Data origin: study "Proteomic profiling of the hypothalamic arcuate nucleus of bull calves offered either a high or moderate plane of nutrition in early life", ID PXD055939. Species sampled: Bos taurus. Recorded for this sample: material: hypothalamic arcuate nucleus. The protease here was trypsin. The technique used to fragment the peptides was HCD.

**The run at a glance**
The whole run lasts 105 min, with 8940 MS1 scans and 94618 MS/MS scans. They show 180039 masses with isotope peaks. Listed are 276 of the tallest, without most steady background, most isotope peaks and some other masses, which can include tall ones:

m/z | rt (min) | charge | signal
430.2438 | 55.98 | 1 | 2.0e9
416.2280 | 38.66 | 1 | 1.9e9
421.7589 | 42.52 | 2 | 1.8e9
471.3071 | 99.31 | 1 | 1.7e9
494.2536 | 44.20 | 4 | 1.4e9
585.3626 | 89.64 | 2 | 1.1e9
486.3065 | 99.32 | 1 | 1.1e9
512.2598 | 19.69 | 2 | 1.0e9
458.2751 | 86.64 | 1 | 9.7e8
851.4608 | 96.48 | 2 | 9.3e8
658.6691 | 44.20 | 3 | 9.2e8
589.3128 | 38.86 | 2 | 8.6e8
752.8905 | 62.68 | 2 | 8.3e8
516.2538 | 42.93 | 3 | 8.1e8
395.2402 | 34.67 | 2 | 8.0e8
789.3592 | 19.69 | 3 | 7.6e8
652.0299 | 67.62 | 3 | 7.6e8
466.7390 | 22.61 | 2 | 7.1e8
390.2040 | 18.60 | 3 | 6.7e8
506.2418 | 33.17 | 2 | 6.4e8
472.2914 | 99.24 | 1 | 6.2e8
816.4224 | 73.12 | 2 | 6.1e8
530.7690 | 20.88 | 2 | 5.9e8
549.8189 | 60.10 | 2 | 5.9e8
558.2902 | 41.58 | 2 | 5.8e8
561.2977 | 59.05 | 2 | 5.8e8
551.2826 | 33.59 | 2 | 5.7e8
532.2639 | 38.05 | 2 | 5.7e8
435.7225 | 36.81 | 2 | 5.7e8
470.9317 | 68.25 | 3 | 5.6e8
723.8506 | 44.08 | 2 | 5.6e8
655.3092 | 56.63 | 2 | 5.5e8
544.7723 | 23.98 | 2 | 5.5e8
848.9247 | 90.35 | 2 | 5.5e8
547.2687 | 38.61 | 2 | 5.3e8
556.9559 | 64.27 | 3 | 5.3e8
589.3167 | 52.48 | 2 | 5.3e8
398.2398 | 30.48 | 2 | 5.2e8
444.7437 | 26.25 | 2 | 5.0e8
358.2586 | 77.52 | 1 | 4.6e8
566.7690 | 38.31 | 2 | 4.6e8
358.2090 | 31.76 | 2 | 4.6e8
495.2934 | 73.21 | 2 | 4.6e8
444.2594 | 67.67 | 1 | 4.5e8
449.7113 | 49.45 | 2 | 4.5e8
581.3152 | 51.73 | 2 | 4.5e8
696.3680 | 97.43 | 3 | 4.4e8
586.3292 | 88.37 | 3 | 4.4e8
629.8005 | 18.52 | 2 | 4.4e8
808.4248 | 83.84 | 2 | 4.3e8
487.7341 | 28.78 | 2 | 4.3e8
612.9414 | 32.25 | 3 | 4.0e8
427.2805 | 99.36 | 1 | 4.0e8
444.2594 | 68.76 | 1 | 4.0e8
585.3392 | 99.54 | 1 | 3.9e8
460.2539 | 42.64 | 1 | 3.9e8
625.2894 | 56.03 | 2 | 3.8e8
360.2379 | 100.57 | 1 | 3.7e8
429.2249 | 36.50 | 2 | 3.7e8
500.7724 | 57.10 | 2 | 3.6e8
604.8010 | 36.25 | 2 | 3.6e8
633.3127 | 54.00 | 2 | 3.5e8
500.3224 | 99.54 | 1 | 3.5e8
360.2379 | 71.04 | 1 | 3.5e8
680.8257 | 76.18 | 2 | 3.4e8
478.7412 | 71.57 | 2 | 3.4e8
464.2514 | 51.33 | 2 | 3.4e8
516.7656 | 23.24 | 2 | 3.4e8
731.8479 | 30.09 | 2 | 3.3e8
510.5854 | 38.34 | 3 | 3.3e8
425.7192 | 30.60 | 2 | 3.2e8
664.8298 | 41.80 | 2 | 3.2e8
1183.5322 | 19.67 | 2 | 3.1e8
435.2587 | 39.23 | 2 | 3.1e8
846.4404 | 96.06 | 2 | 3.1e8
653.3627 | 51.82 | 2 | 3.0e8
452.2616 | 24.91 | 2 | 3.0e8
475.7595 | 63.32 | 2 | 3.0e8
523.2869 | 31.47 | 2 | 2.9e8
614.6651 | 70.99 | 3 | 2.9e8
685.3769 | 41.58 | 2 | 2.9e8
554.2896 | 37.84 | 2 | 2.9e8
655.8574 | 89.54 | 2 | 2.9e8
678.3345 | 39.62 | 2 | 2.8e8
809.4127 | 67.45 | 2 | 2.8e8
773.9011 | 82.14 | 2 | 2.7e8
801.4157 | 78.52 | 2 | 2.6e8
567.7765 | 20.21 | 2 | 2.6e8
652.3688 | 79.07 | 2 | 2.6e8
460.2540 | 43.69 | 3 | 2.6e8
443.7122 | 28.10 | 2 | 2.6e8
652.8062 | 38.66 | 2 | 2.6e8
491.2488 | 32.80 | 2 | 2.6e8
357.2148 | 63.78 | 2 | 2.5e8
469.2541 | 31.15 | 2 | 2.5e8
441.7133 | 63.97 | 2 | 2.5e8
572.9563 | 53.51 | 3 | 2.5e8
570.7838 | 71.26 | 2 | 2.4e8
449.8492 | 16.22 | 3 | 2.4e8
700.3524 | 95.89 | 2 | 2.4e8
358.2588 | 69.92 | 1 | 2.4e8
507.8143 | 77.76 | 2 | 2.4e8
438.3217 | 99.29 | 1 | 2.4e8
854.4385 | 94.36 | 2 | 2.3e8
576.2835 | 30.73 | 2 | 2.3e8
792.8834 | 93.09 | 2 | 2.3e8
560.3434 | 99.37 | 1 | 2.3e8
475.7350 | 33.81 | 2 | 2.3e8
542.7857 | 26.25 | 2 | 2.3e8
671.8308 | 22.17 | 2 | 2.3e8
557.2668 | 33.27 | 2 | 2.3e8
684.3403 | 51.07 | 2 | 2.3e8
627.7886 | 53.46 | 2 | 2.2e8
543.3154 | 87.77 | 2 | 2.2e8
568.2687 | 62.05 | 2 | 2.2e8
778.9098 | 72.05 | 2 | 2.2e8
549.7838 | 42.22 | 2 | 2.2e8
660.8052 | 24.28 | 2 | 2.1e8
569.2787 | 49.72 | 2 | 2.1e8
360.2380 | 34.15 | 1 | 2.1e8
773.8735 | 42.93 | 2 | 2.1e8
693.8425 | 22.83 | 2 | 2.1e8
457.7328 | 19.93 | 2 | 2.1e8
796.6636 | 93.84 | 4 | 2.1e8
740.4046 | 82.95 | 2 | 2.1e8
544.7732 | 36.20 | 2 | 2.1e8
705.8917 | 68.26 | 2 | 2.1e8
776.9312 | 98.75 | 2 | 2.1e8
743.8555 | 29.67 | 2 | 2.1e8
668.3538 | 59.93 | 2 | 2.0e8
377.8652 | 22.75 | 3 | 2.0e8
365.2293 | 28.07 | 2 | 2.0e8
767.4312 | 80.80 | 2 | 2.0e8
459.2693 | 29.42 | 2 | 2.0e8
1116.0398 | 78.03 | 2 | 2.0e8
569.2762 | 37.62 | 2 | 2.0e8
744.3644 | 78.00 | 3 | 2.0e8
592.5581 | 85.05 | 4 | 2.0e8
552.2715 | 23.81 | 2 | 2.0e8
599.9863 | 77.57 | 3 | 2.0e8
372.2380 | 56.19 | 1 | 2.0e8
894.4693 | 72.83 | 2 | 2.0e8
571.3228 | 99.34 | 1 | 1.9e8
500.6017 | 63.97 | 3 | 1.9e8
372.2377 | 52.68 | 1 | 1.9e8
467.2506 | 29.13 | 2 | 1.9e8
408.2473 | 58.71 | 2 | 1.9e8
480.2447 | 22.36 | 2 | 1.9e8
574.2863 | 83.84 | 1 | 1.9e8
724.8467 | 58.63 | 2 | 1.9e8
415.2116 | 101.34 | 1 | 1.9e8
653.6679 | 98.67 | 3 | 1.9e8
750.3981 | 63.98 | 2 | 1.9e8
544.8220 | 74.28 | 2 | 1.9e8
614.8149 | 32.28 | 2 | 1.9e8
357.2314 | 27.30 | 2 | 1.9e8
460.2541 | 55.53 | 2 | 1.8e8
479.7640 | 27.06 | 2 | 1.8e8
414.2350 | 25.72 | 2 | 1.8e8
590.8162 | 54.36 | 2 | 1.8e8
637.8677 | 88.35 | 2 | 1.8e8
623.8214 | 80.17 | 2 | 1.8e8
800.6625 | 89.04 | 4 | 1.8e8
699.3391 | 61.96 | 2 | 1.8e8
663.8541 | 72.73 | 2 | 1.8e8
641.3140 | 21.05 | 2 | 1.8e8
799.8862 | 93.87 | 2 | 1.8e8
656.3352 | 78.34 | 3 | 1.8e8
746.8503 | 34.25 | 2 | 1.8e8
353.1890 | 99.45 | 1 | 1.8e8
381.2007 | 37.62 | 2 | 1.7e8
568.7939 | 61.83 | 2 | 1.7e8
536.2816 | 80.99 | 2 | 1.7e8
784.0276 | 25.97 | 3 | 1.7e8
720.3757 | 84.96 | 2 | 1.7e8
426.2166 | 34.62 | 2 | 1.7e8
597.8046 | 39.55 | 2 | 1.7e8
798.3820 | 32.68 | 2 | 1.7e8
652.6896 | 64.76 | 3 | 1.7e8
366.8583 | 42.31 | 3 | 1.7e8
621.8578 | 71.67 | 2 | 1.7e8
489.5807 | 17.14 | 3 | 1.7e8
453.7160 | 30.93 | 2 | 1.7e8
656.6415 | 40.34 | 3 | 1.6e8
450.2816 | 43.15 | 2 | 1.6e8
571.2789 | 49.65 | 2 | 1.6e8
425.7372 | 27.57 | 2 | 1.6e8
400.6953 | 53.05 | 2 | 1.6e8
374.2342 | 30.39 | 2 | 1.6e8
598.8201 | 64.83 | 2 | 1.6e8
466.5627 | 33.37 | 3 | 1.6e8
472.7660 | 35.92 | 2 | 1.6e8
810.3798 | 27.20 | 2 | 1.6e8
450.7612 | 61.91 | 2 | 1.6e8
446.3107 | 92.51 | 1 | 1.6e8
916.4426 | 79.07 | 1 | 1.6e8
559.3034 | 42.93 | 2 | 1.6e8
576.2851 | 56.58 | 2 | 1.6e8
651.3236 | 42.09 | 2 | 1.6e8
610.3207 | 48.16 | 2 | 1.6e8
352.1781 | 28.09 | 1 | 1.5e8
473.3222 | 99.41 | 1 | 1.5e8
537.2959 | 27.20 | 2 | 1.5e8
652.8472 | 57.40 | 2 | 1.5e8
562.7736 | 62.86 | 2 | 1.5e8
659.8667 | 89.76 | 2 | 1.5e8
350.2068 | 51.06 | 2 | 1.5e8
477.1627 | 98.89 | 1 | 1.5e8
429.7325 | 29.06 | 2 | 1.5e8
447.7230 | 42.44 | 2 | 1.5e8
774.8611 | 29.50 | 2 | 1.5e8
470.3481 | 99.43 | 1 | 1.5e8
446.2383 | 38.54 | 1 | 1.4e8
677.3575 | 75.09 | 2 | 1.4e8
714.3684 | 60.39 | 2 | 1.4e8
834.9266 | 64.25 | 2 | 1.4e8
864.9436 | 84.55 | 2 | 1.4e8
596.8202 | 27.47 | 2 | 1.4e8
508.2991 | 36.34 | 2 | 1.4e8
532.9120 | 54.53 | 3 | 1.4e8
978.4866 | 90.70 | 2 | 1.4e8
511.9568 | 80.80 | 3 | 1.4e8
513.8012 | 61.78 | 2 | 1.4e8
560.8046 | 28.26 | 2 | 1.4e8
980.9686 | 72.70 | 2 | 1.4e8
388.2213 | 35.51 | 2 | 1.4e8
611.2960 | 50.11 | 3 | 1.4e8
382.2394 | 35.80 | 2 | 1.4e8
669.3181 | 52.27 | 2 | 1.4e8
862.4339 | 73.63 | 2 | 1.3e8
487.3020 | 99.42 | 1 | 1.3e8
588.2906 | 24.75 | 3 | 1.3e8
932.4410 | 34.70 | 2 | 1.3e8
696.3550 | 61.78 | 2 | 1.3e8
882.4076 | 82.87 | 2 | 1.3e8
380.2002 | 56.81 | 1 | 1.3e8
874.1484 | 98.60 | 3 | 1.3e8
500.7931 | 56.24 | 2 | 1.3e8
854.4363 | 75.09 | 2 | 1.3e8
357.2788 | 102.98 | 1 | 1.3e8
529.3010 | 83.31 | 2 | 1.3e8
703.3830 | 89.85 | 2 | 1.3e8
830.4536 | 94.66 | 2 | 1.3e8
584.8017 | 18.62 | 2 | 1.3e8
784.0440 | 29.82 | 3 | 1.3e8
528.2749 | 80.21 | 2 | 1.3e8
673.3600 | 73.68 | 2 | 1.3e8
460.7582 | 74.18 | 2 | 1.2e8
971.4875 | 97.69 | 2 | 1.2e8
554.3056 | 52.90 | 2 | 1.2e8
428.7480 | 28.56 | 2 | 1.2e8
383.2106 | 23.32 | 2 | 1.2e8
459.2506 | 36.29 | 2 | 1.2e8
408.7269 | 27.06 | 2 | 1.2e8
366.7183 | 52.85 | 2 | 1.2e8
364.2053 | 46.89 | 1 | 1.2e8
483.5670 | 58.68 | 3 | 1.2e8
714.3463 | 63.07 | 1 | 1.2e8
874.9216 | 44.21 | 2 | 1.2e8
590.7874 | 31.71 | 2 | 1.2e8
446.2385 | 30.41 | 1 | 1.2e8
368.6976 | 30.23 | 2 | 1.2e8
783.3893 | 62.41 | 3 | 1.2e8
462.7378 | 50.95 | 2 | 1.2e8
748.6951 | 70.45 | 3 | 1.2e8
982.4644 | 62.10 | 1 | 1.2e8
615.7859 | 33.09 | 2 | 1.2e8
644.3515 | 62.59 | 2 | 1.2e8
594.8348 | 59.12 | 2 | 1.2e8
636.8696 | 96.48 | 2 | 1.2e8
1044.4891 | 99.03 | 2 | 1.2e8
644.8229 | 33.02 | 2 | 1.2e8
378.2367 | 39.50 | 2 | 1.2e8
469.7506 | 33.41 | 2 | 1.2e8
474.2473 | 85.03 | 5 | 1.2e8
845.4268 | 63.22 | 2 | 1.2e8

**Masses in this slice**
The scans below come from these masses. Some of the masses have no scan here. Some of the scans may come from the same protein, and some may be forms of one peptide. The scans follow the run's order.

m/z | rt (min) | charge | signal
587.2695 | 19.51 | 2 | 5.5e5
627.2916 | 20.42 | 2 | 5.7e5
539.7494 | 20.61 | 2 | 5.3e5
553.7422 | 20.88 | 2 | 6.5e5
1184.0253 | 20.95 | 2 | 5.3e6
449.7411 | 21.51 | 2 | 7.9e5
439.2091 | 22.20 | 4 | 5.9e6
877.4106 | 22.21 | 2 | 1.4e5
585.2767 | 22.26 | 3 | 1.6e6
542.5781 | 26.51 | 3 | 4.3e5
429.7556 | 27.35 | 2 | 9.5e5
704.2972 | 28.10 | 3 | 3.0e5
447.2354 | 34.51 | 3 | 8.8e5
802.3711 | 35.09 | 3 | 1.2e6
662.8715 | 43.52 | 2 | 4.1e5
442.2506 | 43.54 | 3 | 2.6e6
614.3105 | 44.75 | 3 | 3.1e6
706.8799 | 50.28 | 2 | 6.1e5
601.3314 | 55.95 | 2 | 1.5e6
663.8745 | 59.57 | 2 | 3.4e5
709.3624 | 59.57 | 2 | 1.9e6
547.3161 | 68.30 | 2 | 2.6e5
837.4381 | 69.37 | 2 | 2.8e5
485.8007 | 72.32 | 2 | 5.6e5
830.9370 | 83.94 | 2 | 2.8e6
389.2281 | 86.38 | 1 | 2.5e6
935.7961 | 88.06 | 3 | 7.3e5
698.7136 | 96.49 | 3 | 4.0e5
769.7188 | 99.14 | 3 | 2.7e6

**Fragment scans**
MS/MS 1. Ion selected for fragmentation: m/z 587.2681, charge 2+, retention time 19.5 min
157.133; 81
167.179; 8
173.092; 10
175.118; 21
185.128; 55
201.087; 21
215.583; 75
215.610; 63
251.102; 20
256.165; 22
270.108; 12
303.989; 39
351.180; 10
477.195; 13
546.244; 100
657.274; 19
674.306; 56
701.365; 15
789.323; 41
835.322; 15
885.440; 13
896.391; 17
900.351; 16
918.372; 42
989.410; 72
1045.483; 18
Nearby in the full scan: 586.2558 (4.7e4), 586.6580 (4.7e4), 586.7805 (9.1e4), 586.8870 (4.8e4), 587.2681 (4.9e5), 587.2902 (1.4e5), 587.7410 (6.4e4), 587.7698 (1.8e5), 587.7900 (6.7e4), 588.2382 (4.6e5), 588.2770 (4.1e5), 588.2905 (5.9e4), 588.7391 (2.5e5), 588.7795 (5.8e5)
ID: ALAEDQPNC(+57.02)R, probability 0.99
Assignments:
a_2+: 157.13
AE-CO internal: 173.09
y_1+: 175.12
b_2+: 185.13
AE internal: 201.09
b_3+: 256.17
y_4+: 546.24
y_5-NH3+: 657.27
y_5+: 674.31
y_6+: 789.32
y_7+: 918.37
y_8+: 989.41

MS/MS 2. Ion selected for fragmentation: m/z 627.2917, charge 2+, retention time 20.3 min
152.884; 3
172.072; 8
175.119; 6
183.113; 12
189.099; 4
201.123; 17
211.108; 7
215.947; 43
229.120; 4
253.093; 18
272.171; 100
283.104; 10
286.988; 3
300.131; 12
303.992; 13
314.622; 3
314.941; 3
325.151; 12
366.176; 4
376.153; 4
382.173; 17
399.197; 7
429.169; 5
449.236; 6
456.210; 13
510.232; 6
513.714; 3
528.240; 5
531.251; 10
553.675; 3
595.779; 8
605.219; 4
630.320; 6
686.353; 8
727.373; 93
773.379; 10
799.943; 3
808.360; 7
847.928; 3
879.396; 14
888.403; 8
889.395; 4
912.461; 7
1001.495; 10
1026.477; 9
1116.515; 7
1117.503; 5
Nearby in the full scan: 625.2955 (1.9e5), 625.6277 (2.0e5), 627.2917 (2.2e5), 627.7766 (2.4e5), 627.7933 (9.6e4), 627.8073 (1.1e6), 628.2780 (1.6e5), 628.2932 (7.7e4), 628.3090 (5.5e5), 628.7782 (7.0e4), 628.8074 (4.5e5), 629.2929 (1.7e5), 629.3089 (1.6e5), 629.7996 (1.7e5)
ID: HDIDSPPTSER, probability 0.90
Assignments:
y_1+: 175.12
b_2+: 253.09
b_3+: 366.18
y_6+: 686.35
y_7+: 773.38
y_8+: 888.40
y_9+: 1001.50
y_10+: 1116.52

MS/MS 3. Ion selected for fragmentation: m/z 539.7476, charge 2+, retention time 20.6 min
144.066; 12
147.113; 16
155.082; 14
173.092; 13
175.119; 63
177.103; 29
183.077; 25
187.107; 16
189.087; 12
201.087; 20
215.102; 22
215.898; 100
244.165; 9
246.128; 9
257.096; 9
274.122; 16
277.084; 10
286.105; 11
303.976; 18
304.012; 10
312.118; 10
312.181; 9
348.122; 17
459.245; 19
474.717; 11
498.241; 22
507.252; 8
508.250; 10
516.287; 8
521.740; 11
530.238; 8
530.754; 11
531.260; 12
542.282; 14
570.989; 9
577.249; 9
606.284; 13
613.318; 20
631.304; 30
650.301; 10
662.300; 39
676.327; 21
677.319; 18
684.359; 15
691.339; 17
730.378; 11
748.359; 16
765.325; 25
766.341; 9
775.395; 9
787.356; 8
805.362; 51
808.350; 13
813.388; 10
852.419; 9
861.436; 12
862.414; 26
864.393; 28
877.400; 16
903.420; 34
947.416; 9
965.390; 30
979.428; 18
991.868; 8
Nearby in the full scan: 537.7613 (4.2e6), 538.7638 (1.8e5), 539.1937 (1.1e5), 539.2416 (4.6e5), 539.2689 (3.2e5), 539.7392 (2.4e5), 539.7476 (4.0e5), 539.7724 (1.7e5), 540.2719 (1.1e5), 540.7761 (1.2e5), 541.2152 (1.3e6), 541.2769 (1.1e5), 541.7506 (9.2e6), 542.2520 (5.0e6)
ID: EAEAAM(+15.99)FHR with an M+1 precursor, probability 0.90
Assignments:
a_2+: 173.09
y_1+: 175.12
b_2-H2O+: 183.08
b_2+: 201.09
b_3-H2O+: 312.12
y_2+: 312.18
y_3+: 459.25
y_8++: 474.72
prec-H2O++: 530.24
y_4-CH4SO+: 542.28
y_4+: 606.28
y_5-CH4SO+: 613.32
y_5+: 677.32
y_6-CH4SO+: 684.36
y_6+: 748.36
y_7+: 877.40

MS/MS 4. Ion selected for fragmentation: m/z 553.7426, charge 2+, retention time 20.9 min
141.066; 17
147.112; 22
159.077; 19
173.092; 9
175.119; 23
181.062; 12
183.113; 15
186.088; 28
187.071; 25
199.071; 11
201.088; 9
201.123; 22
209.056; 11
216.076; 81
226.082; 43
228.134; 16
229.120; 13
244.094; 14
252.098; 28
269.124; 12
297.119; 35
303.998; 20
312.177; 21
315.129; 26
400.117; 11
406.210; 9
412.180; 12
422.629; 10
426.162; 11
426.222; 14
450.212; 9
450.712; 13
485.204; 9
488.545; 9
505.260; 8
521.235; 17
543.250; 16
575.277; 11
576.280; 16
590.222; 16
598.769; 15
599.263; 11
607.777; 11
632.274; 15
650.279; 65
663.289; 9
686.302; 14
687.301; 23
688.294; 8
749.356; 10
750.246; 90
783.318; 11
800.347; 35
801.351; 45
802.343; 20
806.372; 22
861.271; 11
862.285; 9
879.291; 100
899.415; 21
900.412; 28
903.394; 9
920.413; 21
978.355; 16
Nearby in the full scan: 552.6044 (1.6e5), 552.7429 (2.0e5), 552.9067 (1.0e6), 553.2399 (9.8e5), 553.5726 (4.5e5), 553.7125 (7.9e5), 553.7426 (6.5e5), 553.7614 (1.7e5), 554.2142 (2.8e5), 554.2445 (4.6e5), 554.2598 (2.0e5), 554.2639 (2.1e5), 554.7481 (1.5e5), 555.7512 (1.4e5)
ID: GENGVEDC(+57.02)VK, probability 0.99
Assignments:
y_1+: 147.11
a_2+: 159.08
b_2+: 187.07
y_3+: 406.21
y_4+: 521.24
y_5-H2O+: 632.27
y_5+: 650.28
y_6+: 749.36
y_7+: 806.37
y_8-NH3+: 903.39
y_8+: 920.41
Probable co-eluting peptide: ENAEEGQVNMENHR (3+, m/z 552.91): y_1+ 175.12, b_2+ 244.09, y_2+ 312.18, b_3+ 315.13, y_3+ 426.22, y_5+ 686.30, y_6+ 800.35, y_7+ 899.42

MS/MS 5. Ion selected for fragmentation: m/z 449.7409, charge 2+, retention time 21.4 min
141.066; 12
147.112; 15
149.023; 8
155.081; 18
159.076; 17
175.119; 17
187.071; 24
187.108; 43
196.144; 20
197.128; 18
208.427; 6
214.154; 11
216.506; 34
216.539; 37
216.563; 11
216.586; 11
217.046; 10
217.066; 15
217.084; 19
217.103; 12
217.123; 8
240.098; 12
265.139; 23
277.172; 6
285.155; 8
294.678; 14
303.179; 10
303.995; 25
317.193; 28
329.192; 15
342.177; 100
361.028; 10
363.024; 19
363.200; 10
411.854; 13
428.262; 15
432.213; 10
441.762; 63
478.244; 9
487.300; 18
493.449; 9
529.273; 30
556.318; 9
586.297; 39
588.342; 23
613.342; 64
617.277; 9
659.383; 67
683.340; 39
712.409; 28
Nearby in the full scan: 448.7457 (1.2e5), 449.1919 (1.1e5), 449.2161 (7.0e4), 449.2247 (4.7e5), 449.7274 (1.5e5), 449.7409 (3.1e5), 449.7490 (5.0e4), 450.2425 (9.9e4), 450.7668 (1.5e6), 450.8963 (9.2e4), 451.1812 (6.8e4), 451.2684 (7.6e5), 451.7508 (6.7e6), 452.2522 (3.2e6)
ID: GEVGQVGPR, probability 0.99
Assignments:
a_2+: 159.08
y_1+: 175.12
b_2+: 187.07
y_3+: 329.19
y_4+: 428.26
y_5+: 556.32
y_6+: 613.34
y_7+: 712.41

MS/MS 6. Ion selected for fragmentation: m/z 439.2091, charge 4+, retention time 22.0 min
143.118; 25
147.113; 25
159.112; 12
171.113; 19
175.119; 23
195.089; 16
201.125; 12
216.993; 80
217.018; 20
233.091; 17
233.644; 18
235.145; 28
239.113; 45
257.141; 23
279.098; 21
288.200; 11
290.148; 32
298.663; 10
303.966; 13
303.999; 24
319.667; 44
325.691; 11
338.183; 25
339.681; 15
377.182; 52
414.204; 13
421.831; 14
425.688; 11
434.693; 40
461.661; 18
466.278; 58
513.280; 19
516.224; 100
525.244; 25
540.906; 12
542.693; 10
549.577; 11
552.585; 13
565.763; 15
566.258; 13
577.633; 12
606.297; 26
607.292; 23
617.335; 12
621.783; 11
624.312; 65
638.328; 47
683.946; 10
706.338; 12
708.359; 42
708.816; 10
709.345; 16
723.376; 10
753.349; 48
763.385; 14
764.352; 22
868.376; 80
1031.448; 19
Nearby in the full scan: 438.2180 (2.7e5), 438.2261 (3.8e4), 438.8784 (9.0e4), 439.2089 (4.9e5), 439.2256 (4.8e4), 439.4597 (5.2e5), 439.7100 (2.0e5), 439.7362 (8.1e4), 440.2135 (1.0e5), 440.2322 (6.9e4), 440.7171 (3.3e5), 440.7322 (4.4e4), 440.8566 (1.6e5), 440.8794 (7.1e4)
ID: VTHTGQVYDDGDYRK, probability 0.99
Assignments:
y_1+: 147.11
b_2+: 201.13
y_3++: 233.64
TH internal: 239.11
YD internal: 279.10
y_5++: 319.67
b_3+: 338.18
y_6++: 377.18
y_7-H2O++: 425.69
y_7++: 434.69
y_3+: 466.28
y_8++: 516.22
y_9++: 565.76
b_6-H2O+: 606.30
b_6-NH3+: 607.29
b_6+: 624.31
y_5+: 638.33
b_7-NH3+: 706.34
y_12++: 708.82
b_7+: 723.38
y_6+: 753.35
y_7+: 868.38
y_8+: 1031.45

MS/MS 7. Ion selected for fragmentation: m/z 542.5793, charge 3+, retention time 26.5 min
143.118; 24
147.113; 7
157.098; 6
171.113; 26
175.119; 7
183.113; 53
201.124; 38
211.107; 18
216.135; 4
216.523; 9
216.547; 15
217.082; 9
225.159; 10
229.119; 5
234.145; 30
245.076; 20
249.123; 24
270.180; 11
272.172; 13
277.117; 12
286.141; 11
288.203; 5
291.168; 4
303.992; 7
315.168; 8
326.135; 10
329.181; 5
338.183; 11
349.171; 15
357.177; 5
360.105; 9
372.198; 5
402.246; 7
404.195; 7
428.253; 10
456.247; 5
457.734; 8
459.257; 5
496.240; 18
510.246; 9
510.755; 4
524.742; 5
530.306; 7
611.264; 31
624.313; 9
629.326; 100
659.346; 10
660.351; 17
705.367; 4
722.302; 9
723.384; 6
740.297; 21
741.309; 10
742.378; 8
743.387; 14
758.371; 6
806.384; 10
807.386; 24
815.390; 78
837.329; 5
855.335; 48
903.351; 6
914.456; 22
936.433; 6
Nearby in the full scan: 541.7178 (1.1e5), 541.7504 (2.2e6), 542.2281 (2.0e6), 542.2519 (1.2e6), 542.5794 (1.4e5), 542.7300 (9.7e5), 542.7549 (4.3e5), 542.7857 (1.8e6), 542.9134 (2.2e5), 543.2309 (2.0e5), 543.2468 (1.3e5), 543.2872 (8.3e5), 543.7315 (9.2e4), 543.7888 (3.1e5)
Compared with scan 6, the neutral mass is about 128.09 Da lighter. Recurring here: scan 6's b_2+, b_3+, b_6+ and b_7+. Shifted by that mass: scan 6's y_7+ to 740.30 (y_6+ here), y_8+ to 903.35 (y_7+ here).
ID: VTHTGQVYDDGDYR, probability 0.90
Assignments:
y_1+: 175.12
b_2-H2O+: 183.11
b_2+: 201.12
b_3+: 338.18
b_6+: 624.31
b_7-H2O+: 705.37
b_7+: 723.38
y_6+: 740.30
y_7+: 903.35
Probable co-eluting peptide: FEM(+15.99)EQNLR (2+, m/z 541.75): b_2+ 277.12, y_2+ 288.20, y_3+ 402.25, y_4+ 530.31, y_5+ 659.35, y_6+ 806.38

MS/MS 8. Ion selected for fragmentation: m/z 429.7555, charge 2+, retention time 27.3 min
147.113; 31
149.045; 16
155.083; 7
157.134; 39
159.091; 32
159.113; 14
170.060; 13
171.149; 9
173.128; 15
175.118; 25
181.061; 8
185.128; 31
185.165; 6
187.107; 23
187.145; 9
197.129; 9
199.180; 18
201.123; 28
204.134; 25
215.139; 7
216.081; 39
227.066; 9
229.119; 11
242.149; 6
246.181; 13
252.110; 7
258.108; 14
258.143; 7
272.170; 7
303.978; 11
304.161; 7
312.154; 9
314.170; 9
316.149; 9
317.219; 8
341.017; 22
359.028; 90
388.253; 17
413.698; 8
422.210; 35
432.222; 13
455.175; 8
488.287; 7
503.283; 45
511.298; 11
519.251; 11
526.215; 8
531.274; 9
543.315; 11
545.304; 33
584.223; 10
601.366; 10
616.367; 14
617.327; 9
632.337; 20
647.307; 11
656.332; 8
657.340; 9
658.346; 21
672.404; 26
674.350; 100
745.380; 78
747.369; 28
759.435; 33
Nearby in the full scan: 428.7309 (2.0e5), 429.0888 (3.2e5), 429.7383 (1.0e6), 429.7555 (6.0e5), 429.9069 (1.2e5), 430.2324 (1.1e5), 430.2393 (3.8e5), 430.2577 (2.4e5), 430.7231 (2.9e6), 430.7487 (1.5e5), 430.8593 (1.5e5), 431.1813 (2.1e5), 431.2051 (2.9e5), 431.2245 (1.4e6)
ID: VSALQNVK, probability 0.90
Assignments:
y_1+: 147.11
a_2+: 159.11
b_2+: 187.11
y_2+: 246.18
b_3+: 258.14
y_4+: 488.29
y_5+: 601.37
y_6+: 672.40
y_7+: 759.44

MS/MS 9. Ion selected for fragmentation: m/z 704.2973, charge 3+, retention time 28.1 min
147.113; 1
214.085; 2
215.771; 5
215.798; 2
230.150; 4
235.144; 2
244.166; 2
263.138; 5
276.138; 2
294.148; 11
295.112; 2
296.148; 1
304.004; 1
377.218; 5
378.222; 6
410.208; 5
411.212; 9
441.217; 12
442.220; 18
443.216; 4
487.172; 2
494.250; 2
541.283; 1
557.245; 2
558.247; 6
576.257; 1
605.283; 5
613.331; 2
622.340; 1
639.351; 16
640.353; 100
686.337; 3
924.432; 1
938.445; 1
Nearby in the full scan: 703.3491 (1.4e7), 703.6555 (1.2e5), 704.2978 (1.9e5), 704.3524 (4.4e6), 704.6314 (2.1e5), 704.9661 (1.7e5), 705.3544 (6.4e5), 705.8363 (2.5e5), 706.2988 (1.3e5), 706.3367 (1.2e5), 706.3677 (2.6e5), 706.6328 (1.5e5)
ID: EHEEPTTSEM(+15.99)AEETYSPK, probability 0.60
Assignments:
y_1+: 147.11
y_2+: 244.17
y_8+: 924.43

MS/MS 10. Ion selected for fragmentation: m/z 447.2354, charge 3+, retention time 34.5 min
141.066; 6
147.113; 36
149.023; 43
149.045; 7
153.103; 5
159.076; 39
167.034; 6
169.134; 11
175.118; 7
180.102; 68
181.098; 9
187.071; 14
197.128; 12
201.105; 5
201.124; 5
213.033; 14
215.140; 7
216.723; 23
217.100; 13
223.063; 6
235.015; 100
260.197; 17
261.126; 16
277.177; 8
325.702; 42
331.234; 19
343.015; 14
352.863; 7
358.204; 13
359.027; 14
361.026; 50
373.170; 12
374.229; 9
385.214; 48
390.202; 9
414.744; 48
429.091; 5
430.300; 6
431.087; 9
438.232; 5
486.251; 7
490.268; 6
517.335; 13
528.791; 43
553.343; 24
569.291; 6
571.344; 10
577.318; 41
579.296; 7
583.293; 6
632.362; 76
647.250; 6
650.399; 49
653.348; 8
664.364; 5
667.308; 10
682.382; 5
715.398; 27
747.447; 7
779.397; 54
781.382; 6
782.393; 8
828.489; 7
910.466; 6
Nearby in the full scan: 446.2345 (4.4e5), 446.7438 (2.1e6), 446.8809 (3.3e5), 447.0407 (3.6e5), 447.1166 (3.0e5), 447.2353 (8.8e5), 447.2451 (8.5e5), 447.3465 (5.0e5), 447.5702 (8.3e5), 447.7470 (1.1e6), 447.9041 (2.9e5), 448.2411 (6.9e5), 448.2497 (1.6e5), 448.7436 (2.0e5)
ID: DAPPMEKPEVVK, probability 0.90
Assignments:
y_1+: 147.11
a_2+: 159.08
b_2+: 187.07
y_9+++: 352.86
y_10+++: 385.21
y_7++: 414.74
y_9++: 528.79
y_5+: 571.34
y_10++: 577.32
PPMEK internal: 583.29
y_7+: 828.49

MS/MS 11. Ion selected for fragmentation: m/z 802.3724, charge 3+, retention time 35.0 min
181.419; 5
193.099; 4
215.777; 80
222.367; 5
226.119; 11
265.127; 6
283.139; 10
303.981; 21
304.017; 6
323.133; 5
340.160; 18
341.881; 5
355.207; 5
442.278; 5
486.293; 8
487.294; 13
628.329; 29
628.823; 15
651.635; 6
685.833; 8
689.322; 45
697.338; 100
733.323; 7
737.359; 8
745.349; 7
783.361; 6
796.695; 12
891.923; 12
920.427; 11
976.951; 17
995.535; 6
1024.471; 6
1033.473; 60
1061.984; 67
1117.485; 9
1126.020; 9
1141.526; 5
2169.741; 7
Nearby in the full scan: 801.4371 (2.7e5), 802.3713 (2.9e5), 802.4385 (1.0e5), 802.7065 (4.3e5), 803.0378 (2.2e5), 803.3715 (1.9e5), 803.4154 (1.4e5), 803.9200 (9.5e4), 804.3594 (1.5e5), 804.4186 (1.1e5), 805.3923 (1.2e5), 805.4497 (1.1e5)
ID: GPQGP(+15.99)P(+15.99)GP(+15.99)P(+15.99)GEDGIRGEDGEIGPR, probability 0.40
Assignments:
PQ internal: 226.12
b_3-H2O+: 265.13
b_3+: 283.14
b_4-NH3+: 323.13
b_4+: 340.16
y_4+: 442.28
y_6+: 628.33
y_13++: 685.83
y_23+++: 783.36
prec-NH3+++: 796.70
y_17++: 891.92
y_18++: 920.43
y_19++: 976.95
y_20-H2O++: 1024.47
y_20++: 1033.47
y_21++: 1061.98
y_22-NH3++: 1117.49
y_22++: 1126.02

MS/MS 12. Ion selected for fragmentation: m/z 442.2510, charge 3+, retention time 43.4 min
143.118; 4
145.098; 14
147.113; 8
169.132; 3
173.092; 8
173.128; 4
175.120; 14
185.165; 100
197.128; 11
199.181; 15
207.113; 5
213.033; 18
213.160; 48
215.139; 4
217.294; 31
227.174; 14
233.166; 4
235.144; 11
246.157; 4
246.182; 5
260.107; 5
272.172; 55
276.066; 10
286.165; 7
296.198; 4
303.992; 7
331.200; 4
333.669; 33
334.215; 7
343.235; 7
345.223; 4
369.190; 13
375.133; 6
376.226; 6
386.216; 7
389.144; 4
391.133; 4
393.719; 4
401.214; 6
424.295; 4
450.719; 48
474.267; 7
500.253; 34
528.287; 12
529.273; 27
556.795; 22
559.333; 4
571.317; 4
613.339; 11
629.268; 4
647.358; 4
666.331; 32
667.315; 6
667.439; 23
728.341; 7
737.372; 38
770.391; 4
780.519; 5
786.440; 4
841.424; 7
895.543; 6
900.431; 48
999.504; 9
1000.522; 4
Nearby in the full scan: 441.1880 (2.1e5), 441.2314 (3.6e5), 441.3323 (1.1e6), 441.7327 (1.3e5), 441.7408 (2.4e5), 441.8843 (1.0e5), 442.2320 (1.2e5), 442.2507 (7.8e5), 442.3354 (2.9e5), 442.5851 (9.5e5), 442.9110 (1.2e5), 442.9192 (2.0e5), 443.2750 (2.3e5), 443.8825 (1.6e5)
ID: VLIVYAHQEPR, probability 0.99
Assignments:
y_1+: 175.12
a_2+: 185.17
LI-CO internal: 199.18
b_2+: 213.16
LI internal: 227.17
y_2+: 272.17
y_5++: 333.67
y_6++: 369.19
IVY internal: 376.23
y_3+: 401.21
y_7++: 450.72
y_8++: 500.25
y_4+: 529.27
y_9++: 556.80
y_10++: 613.34
y_5+: 666.33
y_6+: 737.37
y_7+: 900.43
y_8+: 999.50

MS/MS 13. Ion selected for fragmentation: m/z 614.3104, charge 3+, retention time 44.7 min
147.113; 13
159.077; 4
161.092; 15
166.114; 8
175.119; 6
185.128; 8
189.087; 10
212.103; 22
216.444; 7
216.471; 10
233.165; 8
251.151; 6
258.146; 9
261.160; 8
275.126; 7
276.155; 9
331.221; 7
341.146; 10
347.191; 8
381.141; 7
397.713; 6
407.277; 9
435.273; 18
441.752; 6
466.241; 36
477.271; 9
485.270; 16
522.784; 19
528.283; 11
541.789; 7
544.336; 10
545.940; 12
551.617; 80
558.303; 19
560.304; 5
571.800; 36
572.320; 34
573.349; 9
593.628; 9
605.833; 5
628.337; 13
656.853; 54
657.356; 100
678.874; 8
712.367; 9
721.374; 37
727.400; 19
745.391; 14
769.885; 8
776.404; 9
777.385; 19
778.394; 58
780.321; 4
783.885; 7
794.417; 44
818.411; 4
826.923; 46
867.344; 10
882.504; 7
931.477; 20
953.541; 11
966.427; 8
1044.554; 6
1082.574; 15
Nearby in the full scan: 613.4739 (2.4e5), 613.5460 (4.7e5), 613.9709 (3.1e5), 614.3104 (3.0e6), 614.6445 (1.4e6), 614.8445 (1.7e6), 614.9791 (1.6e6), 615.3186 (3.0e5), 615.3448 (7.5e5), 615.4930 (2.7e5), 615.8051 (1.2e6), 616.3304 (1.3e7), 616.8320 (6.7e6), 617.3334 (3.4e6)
ID: TSPNEGLSGNPVDIERR, probability 0.99
Assignments:
a_2+: 161.09
y_2++: 166.11
y_1+: 175.12
b_2+: 189.09
a_3+: 258.15
y_2+: 331.22
PNE internal: 341.15
y_9++: 528.28
y_15+++: 551.62
y_10++: 571.80
y_4+: 573.35
y_11++: 628.34
y_12++: 656.85
y_13-H2O++: 712.37
y_13++: 721.37
y_14-NH3++: 769.89
y_14++: 778.39
y_15-NH3++: 818.41
y_15++: 826.92

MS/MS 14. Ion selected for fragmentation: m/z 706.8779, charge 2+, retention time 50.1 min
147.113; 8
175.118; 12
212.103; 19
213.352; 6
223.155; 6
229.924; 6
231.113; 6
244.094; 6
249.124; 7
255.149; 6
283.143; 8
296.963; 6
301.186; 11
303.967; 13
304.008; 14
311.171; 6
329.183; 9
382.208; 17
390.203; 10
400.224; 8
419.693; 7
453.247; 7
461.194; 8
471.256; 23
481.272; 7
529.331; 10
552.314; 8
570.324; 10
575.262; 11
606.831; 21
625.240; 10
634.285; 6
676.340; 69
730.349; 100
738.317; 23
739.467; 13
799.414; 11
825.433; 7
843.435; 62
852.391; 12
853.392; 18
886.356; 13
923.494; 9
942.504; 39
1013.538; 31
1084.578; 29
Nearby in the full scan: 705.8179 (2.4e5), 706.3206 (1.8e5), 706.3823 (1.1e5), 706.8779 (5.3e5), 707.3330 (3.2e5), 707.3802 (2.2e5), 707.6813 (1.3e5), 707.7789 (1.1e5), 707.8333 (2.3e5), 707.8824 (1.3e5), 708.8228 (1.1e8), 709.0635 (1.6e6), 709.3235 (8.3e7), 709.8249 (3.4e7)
ID: ASAVAAVLPAGGSGER, probability 0.90
Assignments:
y_1+: 175.12
b_3-H2O+: 212.10
a_4+: 301.19
b_4-H2O+: 311.17
b_4+: 329.18
b_5-H2O+: 382.21
b_5+: 400.22
b_6-H2O+: 453.25
b_6+: 471.26
b_7-H2O+: 552.31
b_7+: 570.32
y_8+: 730.35
y_9+: 843.44
y_10+: 942.50
y_11+: 1013.54
y_12+: 1084.58

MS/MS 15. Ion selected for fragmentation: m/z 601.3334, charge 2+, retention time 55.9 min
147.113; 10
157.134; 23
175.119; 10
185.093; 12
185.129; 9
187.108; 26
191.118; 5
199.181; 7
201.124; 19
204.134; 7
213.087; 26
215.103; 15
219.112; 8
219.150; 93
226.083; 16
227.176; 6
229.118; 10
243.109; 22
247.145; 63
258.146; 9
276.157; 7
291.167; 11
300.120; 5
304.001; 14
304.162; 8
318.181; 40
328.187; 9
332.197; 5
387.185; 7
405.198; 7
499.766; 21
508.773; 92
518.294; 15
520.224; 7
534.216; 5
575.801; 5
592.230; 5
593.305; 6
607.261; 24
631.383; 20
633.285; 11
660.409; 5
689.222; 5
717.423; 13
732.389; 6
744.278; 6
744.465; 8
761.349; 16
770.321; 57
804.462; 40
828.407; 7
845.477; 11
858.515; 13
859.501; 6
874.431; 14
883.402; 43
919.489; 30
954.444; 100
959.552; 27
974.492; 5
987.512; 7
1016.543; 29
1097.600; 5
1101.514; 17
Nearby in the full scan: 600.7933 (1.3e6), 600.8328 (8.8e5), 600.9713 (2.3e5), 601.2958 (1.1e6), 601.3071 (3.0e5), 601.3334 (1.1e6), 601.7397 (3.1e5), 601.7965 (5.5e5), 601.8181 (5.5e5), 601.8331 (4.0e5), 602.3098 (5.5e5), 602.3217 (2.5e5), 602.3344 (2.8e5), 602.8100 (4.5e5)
ID: NQTNLLNLSGK, probability 0.90
Assignments:
y_1+: 147.11
y_2-NH3+: 187.11
y_2+: 204.13
b_2-NH3+: 226.08
b_2+: 243.11
y_3+: 291.17
y_5+: 518.29
y_6+: 631.38
y_7+: 744.47
y_8+: 858.52
y_9+: 959.55
Probable co-eluting peptide: VFALYSDEEK (2+, m/z 600.79): b_2+ 247.15, y_2+ 276.16, b_3+ 318.18, y_3+ 405.20, y_4+ 520.22, y_5+ 607.26, y_6+ 770.32, y_7+ 883.40, y_8+ 954.44, y_9+ 1101.51

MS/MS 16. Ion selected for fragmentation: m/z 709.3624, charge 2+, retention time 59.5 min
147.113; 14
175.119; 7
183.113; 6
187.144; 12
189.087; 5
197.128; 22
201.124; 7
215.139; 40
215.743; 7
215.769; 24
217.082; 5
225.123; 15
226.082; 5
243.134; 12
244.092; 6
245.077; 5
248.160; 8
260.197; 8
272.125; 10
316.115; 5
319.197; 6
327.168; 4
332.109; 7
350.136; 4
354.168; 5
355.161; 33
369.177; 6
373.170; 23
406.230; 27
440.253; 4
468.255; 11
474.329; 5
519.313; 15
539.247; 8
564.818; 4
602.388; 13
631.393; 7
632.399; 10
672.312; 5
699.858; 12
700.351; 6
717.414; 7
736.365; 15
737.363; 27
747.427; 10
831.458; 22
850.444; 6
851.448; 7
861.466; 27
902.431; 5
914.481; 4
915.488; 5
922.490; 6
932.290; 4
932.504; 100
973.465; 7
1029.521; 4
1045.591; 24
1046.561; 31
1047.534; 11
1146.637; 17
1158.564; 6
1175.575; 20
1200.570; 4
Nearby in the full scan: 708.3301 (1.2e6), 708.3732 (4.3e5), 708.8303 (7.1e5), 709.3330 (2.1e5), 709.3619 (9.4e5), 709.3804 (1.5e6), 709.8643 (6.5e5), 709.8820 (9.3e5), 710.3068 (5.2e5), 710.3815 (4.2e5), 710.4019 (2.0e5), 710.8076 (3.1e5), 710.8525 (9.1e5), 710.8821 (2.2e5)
ID: ELENANDLLSATK, probability 0.99
Assignments:
y_1+: 147.11
LS-H2O internal: 183.11
LS internal: 201.12
a_2+: 215.14
b_2-H2O+: 225.12
EN-H2O internal: 226.08
b_2+: 243.13
EN internal: 244.09
y_2+: 248.16
y_3+: 319.20
b_3-H2O+: 354.17
y_4+: 406.23
y_5+: 519.31
b_5-H2O+: 539.25
y_6+: 632.40
prec-H2O++: 700.35
y_7+: 747.43
y_8+: 861.47
y_9+: 932.50
y_10-NH3+: 1029.52
y_11-NH3+: 1158.56
Probable co-eluting peptide: GDVTITNDGATILK (2+, m/z 709.38): y_2+ 260.20, b_3+ 272.13, b_4+ 373.17, y_4+ 474.33, y_6+ 602.39, y_7+ 717.41, y_8+ 831.46, y_10+ 1045.59, y_11+ 1146.64

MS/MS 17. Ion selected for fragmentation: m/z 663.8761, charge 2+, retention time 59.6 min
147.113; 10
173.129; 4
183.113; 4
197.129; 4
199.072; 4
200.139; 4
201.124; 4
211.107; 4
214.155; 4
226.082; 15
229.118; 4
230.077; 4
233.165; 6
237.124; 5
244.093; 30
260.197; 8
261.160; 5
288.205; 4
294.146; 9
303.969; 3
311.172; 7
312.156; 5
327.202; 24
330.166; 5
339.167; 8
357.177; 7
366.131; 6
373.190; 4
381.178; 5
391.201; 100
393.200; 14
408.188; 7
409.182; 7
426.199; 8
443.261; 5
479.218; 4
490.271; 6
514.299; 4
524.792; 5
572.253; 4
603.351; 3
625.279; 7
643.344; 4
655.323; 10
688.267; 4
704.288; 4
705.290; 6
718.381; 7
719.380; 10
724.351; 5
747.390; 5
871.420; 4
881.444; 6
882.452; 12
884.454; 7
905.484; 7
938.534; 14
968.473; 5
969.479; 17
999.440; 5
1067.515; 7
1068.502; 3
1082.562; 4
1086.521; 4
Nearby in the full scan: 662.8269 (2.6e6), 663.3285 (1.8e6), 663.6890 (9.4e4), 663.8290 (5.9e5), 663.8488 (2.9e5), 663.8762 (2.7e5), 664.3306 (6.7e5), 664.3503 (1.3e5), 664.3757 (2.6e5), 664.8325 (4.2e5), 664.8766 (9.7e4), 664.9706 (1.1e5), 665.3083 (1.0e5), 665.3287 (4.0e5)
ID: IFQPVVEAPGAAK, probability 0.90
Assignments:
y_1+: 147.11
y_2-H2O+: 200.14
y_2-NH3+: 201.12
a_2+: 233.17
b_2+: 261.16
y_5+: 443.26
y_6+: 514.30
y_11-H2O++: 524.79
y_7+: 643.34
y_10+: 938.53
Probable co-eluting peptide: ENLSYDLVPM(+15.99)K (2+, m/z 662.83): b_2+ 244.09, y_2+ 294.15, b_3+ 357.18, y_3+ 391.20, y_4+ 490.27, y_5+ 603.35, y_6+ 718.38, y_7+ 881.44, y_8+ 968.47

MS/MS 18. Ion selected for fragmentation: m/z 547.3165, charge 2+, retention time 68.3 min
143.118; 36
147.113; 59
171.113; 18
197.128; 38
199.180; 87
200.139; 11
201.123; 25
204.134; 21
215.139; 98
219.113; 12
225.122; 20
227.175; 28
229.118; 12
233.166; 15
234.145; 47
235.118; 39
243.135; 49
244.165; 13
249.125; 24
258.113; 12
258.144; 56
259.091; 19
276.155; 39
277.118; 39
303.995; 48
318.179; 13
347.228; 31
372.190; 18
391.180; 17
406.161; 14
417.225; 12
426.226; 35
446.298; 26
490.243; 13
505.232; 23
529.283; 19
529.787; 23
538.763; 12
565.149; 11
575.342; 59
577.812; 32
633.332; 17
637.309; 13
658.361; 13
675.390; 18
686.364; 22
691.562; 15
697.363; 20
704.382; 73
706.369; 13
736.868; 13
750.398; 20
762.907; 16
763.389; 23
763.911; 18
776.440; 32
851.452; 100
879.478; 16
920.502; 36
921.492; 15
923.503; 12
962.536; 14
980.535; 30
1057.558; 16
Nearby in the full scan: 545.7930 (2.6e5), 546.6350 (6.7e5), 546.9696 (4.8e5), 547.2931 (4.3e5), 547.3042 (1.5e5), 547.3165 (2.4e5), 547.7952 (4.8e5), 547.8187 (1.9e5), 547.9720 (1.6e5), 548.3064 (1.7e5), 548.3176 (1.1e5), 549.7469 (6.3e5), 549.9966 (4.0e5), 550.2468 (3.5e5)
ID: LGFTGSTLIGK, probability 0.90
Assignments:
a_2+: 143.12
y_1+: 147.11
b_2+: 171.11
y_2+: 204.13
b_3+: 318.18
y_7-NH3+: 658.36
y_7+: 675.39
y_8+: 776.44
y_9+: 923.50
y_10-H2O+: 962.54
y_10+: 980.54
Probable co-eluting peptide: ILEQPHAVLFVDEK (3+, m/z 546.63): b_2+ 227.18, y_2+ 276.16, y_3+ 391.18, y_6+ 750.40, y_8+ 920.50, y_9+ 1057.56

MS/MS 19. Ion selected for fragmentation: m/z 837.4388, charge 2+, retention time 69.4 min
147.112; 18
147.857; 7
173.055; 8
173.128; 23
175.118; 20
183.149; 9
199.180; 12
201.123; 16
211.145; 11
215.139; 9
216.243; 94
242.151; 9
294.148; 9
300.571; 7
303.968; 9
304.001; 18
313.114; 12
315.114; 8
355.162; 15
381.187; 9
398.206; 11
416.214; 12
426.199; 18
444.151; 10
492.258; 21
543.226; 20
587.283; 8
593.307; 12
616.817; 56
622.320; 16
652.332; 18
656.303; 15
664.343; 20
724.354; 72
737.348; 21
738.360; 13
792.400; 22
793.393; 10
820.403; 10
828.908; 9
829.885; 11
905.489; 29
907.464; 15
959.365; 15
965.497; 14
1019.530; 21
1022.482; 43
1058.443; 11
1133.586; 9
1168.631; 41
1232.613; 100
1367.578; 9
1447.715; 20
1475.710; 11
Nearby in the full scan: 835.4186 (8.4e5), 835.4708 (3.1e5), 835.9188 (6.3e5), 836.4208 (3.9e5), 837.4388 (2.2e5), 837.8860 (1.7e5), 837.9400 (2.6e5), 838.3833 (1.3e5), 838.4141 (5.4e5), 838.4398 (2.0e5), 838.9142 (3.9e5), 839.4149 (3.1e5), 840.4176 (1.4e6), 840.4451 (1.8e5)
ID: LIPGC(+57.02)EVIQATPYGR, probability 0.99
Assignments:
y_1+: 175.12
a_2+: 199.18
PGC(+57.02) internal: 315.11
QATP internal: 398.21
y_4+: 492.26
PGC(+57.02)EV internal: 543.23
y_5+: 593.31
y_6+: 664.34
y_13++: 724.35
y_7+: 792.40
y_8+: 905.49
y_10+: 1133.59
y_13+: 1447.72
Probable co-eluting peptide: SLDGAPIDAVDQSLM(+15.99)K (2+, m/z 838.41): y_1+ 147.11, b_2+ 201.12, y_2+ 294.15, y_5+ 622.32, y_6+ 737.35, y_9+ 1022.48, y_14+ 1475.71

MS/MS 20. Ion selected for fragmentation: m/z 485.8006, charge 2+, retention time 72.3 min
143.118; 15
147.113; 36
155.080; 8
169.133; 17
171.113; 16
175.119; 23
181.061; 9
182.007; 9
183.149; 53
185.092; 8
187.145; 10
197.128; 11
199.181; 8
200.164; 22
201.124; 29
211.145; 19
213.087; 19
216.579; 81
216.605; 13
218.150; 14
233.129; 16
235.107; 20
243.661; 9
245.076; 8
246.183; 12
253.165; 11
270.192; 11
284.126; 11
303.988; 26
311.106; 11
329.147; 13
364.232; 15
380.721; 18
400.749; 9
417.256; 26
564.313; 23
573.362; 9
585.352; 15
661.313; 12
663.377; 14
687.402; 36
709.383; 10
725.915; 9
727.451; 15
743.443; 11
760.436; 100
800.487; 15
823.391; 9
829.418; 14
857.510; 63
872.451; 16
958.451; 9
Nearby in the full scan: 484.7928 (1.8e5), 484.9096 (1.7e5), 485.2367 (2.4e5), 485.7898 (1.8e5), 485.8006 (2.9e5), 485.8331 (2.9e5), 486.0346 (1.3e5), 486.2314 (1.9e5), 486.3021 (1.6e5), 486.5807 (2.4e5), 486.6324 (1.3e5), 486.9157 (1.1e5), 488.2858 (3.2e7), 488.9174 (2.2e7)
ID: LGLNDVLVK, probability 0.99
Assignments:
a_2+: 143.12
y_1+: 147.11
b_2+: 171.11
y_2+: 246.18
NDV internal: 329.15
y_7++: 400.75
y_5+: 573.36
y_6+: 687.40
y_7+: 800.49
y_8+: 857.51

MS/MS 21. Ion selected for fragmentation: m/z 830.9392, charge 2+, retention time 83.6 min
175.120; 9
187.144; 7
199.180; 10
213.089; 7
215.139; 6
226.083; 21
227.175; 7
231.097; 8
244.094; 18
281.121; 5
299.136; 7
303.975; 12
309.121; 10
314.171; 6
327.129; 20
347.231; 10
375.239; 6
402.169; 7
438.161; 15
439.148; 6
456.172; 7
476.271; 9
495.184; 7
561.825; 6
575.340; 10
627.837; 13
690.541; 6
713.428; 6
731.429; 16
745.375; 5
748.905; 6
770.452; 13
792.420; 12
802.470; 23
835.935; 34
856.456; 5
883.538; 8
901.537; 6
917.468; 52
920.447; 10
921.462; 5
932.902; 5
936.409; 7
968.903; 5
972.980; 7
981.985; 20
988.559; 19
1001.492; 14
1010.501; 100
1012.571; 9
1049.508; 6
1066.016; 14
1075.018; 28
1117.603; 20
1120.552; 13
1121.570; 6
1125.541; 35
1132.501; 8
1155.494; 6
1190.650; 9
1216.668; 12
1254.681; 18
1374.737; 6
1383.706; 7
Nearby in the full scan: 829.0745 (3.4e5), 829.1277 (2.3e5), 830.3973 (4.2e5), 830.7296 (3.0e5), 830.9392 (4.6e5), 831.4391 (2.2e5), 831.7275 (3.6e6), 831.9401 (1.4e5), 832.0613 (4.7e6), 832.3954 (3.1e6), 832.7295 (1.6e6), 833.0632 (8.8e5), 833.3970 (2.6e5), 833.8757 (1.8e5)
ID: SAQGTGFELGPLQSIR, probability 0.90
Assignments:
y_1+: 175.12
b_4-NH3+: 327.13
y_3+: 375.24
y_6+: 713.43
y_7+: 770.45
y_8+: 883.54
y_9+: 1012.57
y_11+: 1216.67
y_13+: 1374.74

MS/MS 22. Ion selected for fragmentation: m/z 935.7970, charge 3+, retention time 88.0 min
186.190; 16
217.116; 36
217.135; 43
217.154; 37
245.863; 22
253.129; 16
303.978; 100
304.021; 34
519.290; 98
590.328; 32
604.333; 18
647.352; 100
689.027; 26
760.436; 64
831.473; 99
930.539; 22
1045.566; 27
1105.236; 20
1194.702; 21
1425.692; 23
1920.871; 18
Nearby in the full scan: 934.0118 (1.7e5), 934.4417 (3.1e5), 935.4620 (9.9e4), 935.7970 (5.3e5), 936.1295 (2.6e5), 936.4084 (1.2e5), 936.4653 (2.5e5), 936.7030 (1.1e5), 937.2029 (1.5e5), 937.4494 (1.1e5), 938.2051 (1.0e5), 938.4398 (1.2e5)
ID: FGSAVAHLGDLNQDGYNDVAIGAPFAGK with an M+1 precursor, probability 0.90
Assignments:
y_5+: 519.29
y_6+: 590.33
y_7+: 647.35
y_8+: 760.44
y_9+: 831.47
y_10+: 930.54
y_11+: 1045.57

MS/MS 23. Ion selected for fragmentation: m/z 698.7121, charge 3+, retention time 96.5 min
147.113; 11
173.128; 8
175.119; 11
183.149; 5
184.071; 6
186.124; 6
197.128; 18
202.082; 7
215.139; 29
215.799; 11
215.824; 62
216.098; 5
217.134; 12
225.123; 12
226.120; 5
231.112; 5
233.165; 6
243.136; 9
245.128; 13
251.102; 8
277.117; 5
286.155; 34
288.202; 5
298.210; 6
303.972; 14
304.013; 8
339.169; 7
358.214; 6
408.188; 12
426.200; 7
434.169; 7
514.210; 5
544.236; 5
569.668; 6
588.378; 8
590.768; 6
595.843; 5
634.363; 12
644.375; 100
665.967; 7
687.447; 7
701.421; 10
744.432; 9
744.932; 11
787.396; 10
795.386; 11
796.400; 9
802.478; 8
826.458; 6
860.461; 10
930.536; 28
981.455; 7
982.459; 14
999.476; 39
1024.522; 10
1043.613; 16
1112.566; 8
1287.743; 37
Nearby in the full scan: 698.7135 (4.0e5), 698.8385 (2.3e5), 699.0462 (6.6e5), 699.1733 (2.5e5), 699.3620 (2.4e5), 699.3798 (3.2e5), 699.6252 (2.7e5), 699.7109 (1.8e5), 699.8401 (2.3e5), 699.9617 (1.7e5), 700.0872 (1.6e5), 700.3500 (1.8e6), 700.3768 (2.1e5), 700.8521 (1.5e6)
ID: ELNSYSIPFLGADVSVVKR, probability 0.99
Assignments:
y_1+: 175.12
a_2+: 215.14
b_2-H2O+: 225.12
b_2+: 243.14
b_3-H2O+: 339.17
IPF internal: 358.21
b_4-H2O+: 426.20
y_5+: 588.38
y_11++: 595.84
y_12++: 644.38
y_6+: 687.45
y_14++: 744.43
y_14++ isotope: 744.93
y_7+: 802.48
y_16-H2O++: 860.46
y_9+: 930.54
y_10+: 1043.61
y_12+: 1287.74

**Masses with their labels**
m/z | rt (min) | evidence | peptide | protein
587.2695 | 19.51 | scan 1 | ALAEDQPNC(+57.02)R | CRPPA
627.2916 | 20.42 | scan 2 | HDIDSPPTSER | FRRS1L
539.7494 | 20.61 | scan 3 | EAEAAM(+15.99)FHR with an M+1 precursor | PKM
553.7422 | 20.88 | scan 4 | GENGVEDC(+57.02)VK | IARS1
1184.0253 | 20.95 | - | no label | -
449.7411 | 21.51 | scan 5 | GEVGQVGPR | COL11A1
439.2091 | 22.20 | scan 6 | VTHTGQVYDDGDYRK | NDUFS6
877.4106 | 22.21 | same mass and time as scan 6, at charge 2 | VTHTGQVYDDGDYRK | NDUFS6
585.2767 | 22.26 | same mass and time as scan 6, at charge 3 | VTHTGQVYDDGDYRK | NDUFS6
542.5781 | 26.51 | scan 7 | VTHTGQVYDDGDYR | NDUFS6
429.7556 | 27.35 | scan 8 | VSALQNVK | YLPM1
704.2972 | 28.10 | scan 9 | EHEEPTTSEM(+15.99)AEETYSPK (uncertain) | IGFBP5, if the peptide is right
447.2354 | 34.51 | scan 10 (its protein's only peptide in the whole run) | DAPPMEKPEVVK | RPS15 (rests on one peptide)
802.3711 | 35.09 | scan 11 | GPQGP(+15.99)P(+15.99)GP(+15.99)P(+15.99)GEDGIRGEDGEIGPR (only a guess) | COL11A1, if the peptide is right
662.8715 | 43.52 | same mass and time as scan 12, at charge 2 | VLIVYAHQEPR | NQO2
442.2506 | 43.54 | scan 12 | VLIVYAHQEPR | NQO2
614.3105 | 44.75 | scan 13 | TSPNEGLSGNPVDIERR | ATP2B1
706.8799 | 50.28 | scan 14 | ASAVAAVLPAGGSGER | CRPPA
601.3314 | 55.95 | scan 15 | NQTNLLNLSGK | IARS1
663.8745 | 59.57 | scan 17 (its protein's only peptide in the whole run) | IFQPVVEAPGAAK | DIDO1 (rests on one peptide)
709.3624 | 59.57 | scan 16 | ELENANDLLSATK | TPR
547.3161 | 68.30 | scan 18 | LGFTGSTLIGK | ALDH1L2
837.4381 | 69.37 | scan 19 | LIPGC(+57.02)EVIQATPYGR | DENND4C
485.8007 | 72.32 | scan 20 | LGLNDVLVK | STON2
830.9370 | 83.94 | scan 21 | SAQGTGFELGPLQSIR | ZDHHC5
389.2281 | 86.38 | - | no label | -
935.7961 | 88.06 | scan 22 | FGSAVAHLGDLNQDGYNDVAIGAPFAGK with an M+1 precursor | ITGA8
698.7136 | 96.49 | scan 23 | ELNSYSIPFLGADVSVVKR | SCCPDH
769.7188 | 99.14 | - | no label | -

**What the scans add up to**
- Scans 1 and 14: 2 peptides of D-ribitol-5-phosphate cytidylyltransferase (CRPPA, E1BCH6). These scans cover residues 44-59 and 136-145 of its 445 residues.
- Scans 4 and 15: 2 peptides of Isoleucine--tRNA ligase, cytoplasmic (IARS1, A0AAA9TK25). These scans cover residues 760-769 and 1156-1166 of its 1278 residues.
- Scans 6 and 7: 2 peptides of NADH dehydrogenase [ubiquinone] iron-sulfur protein 6, mitochondrial (NDUFS6, P23934). These scans cover residues 39-53 of its 124 residues.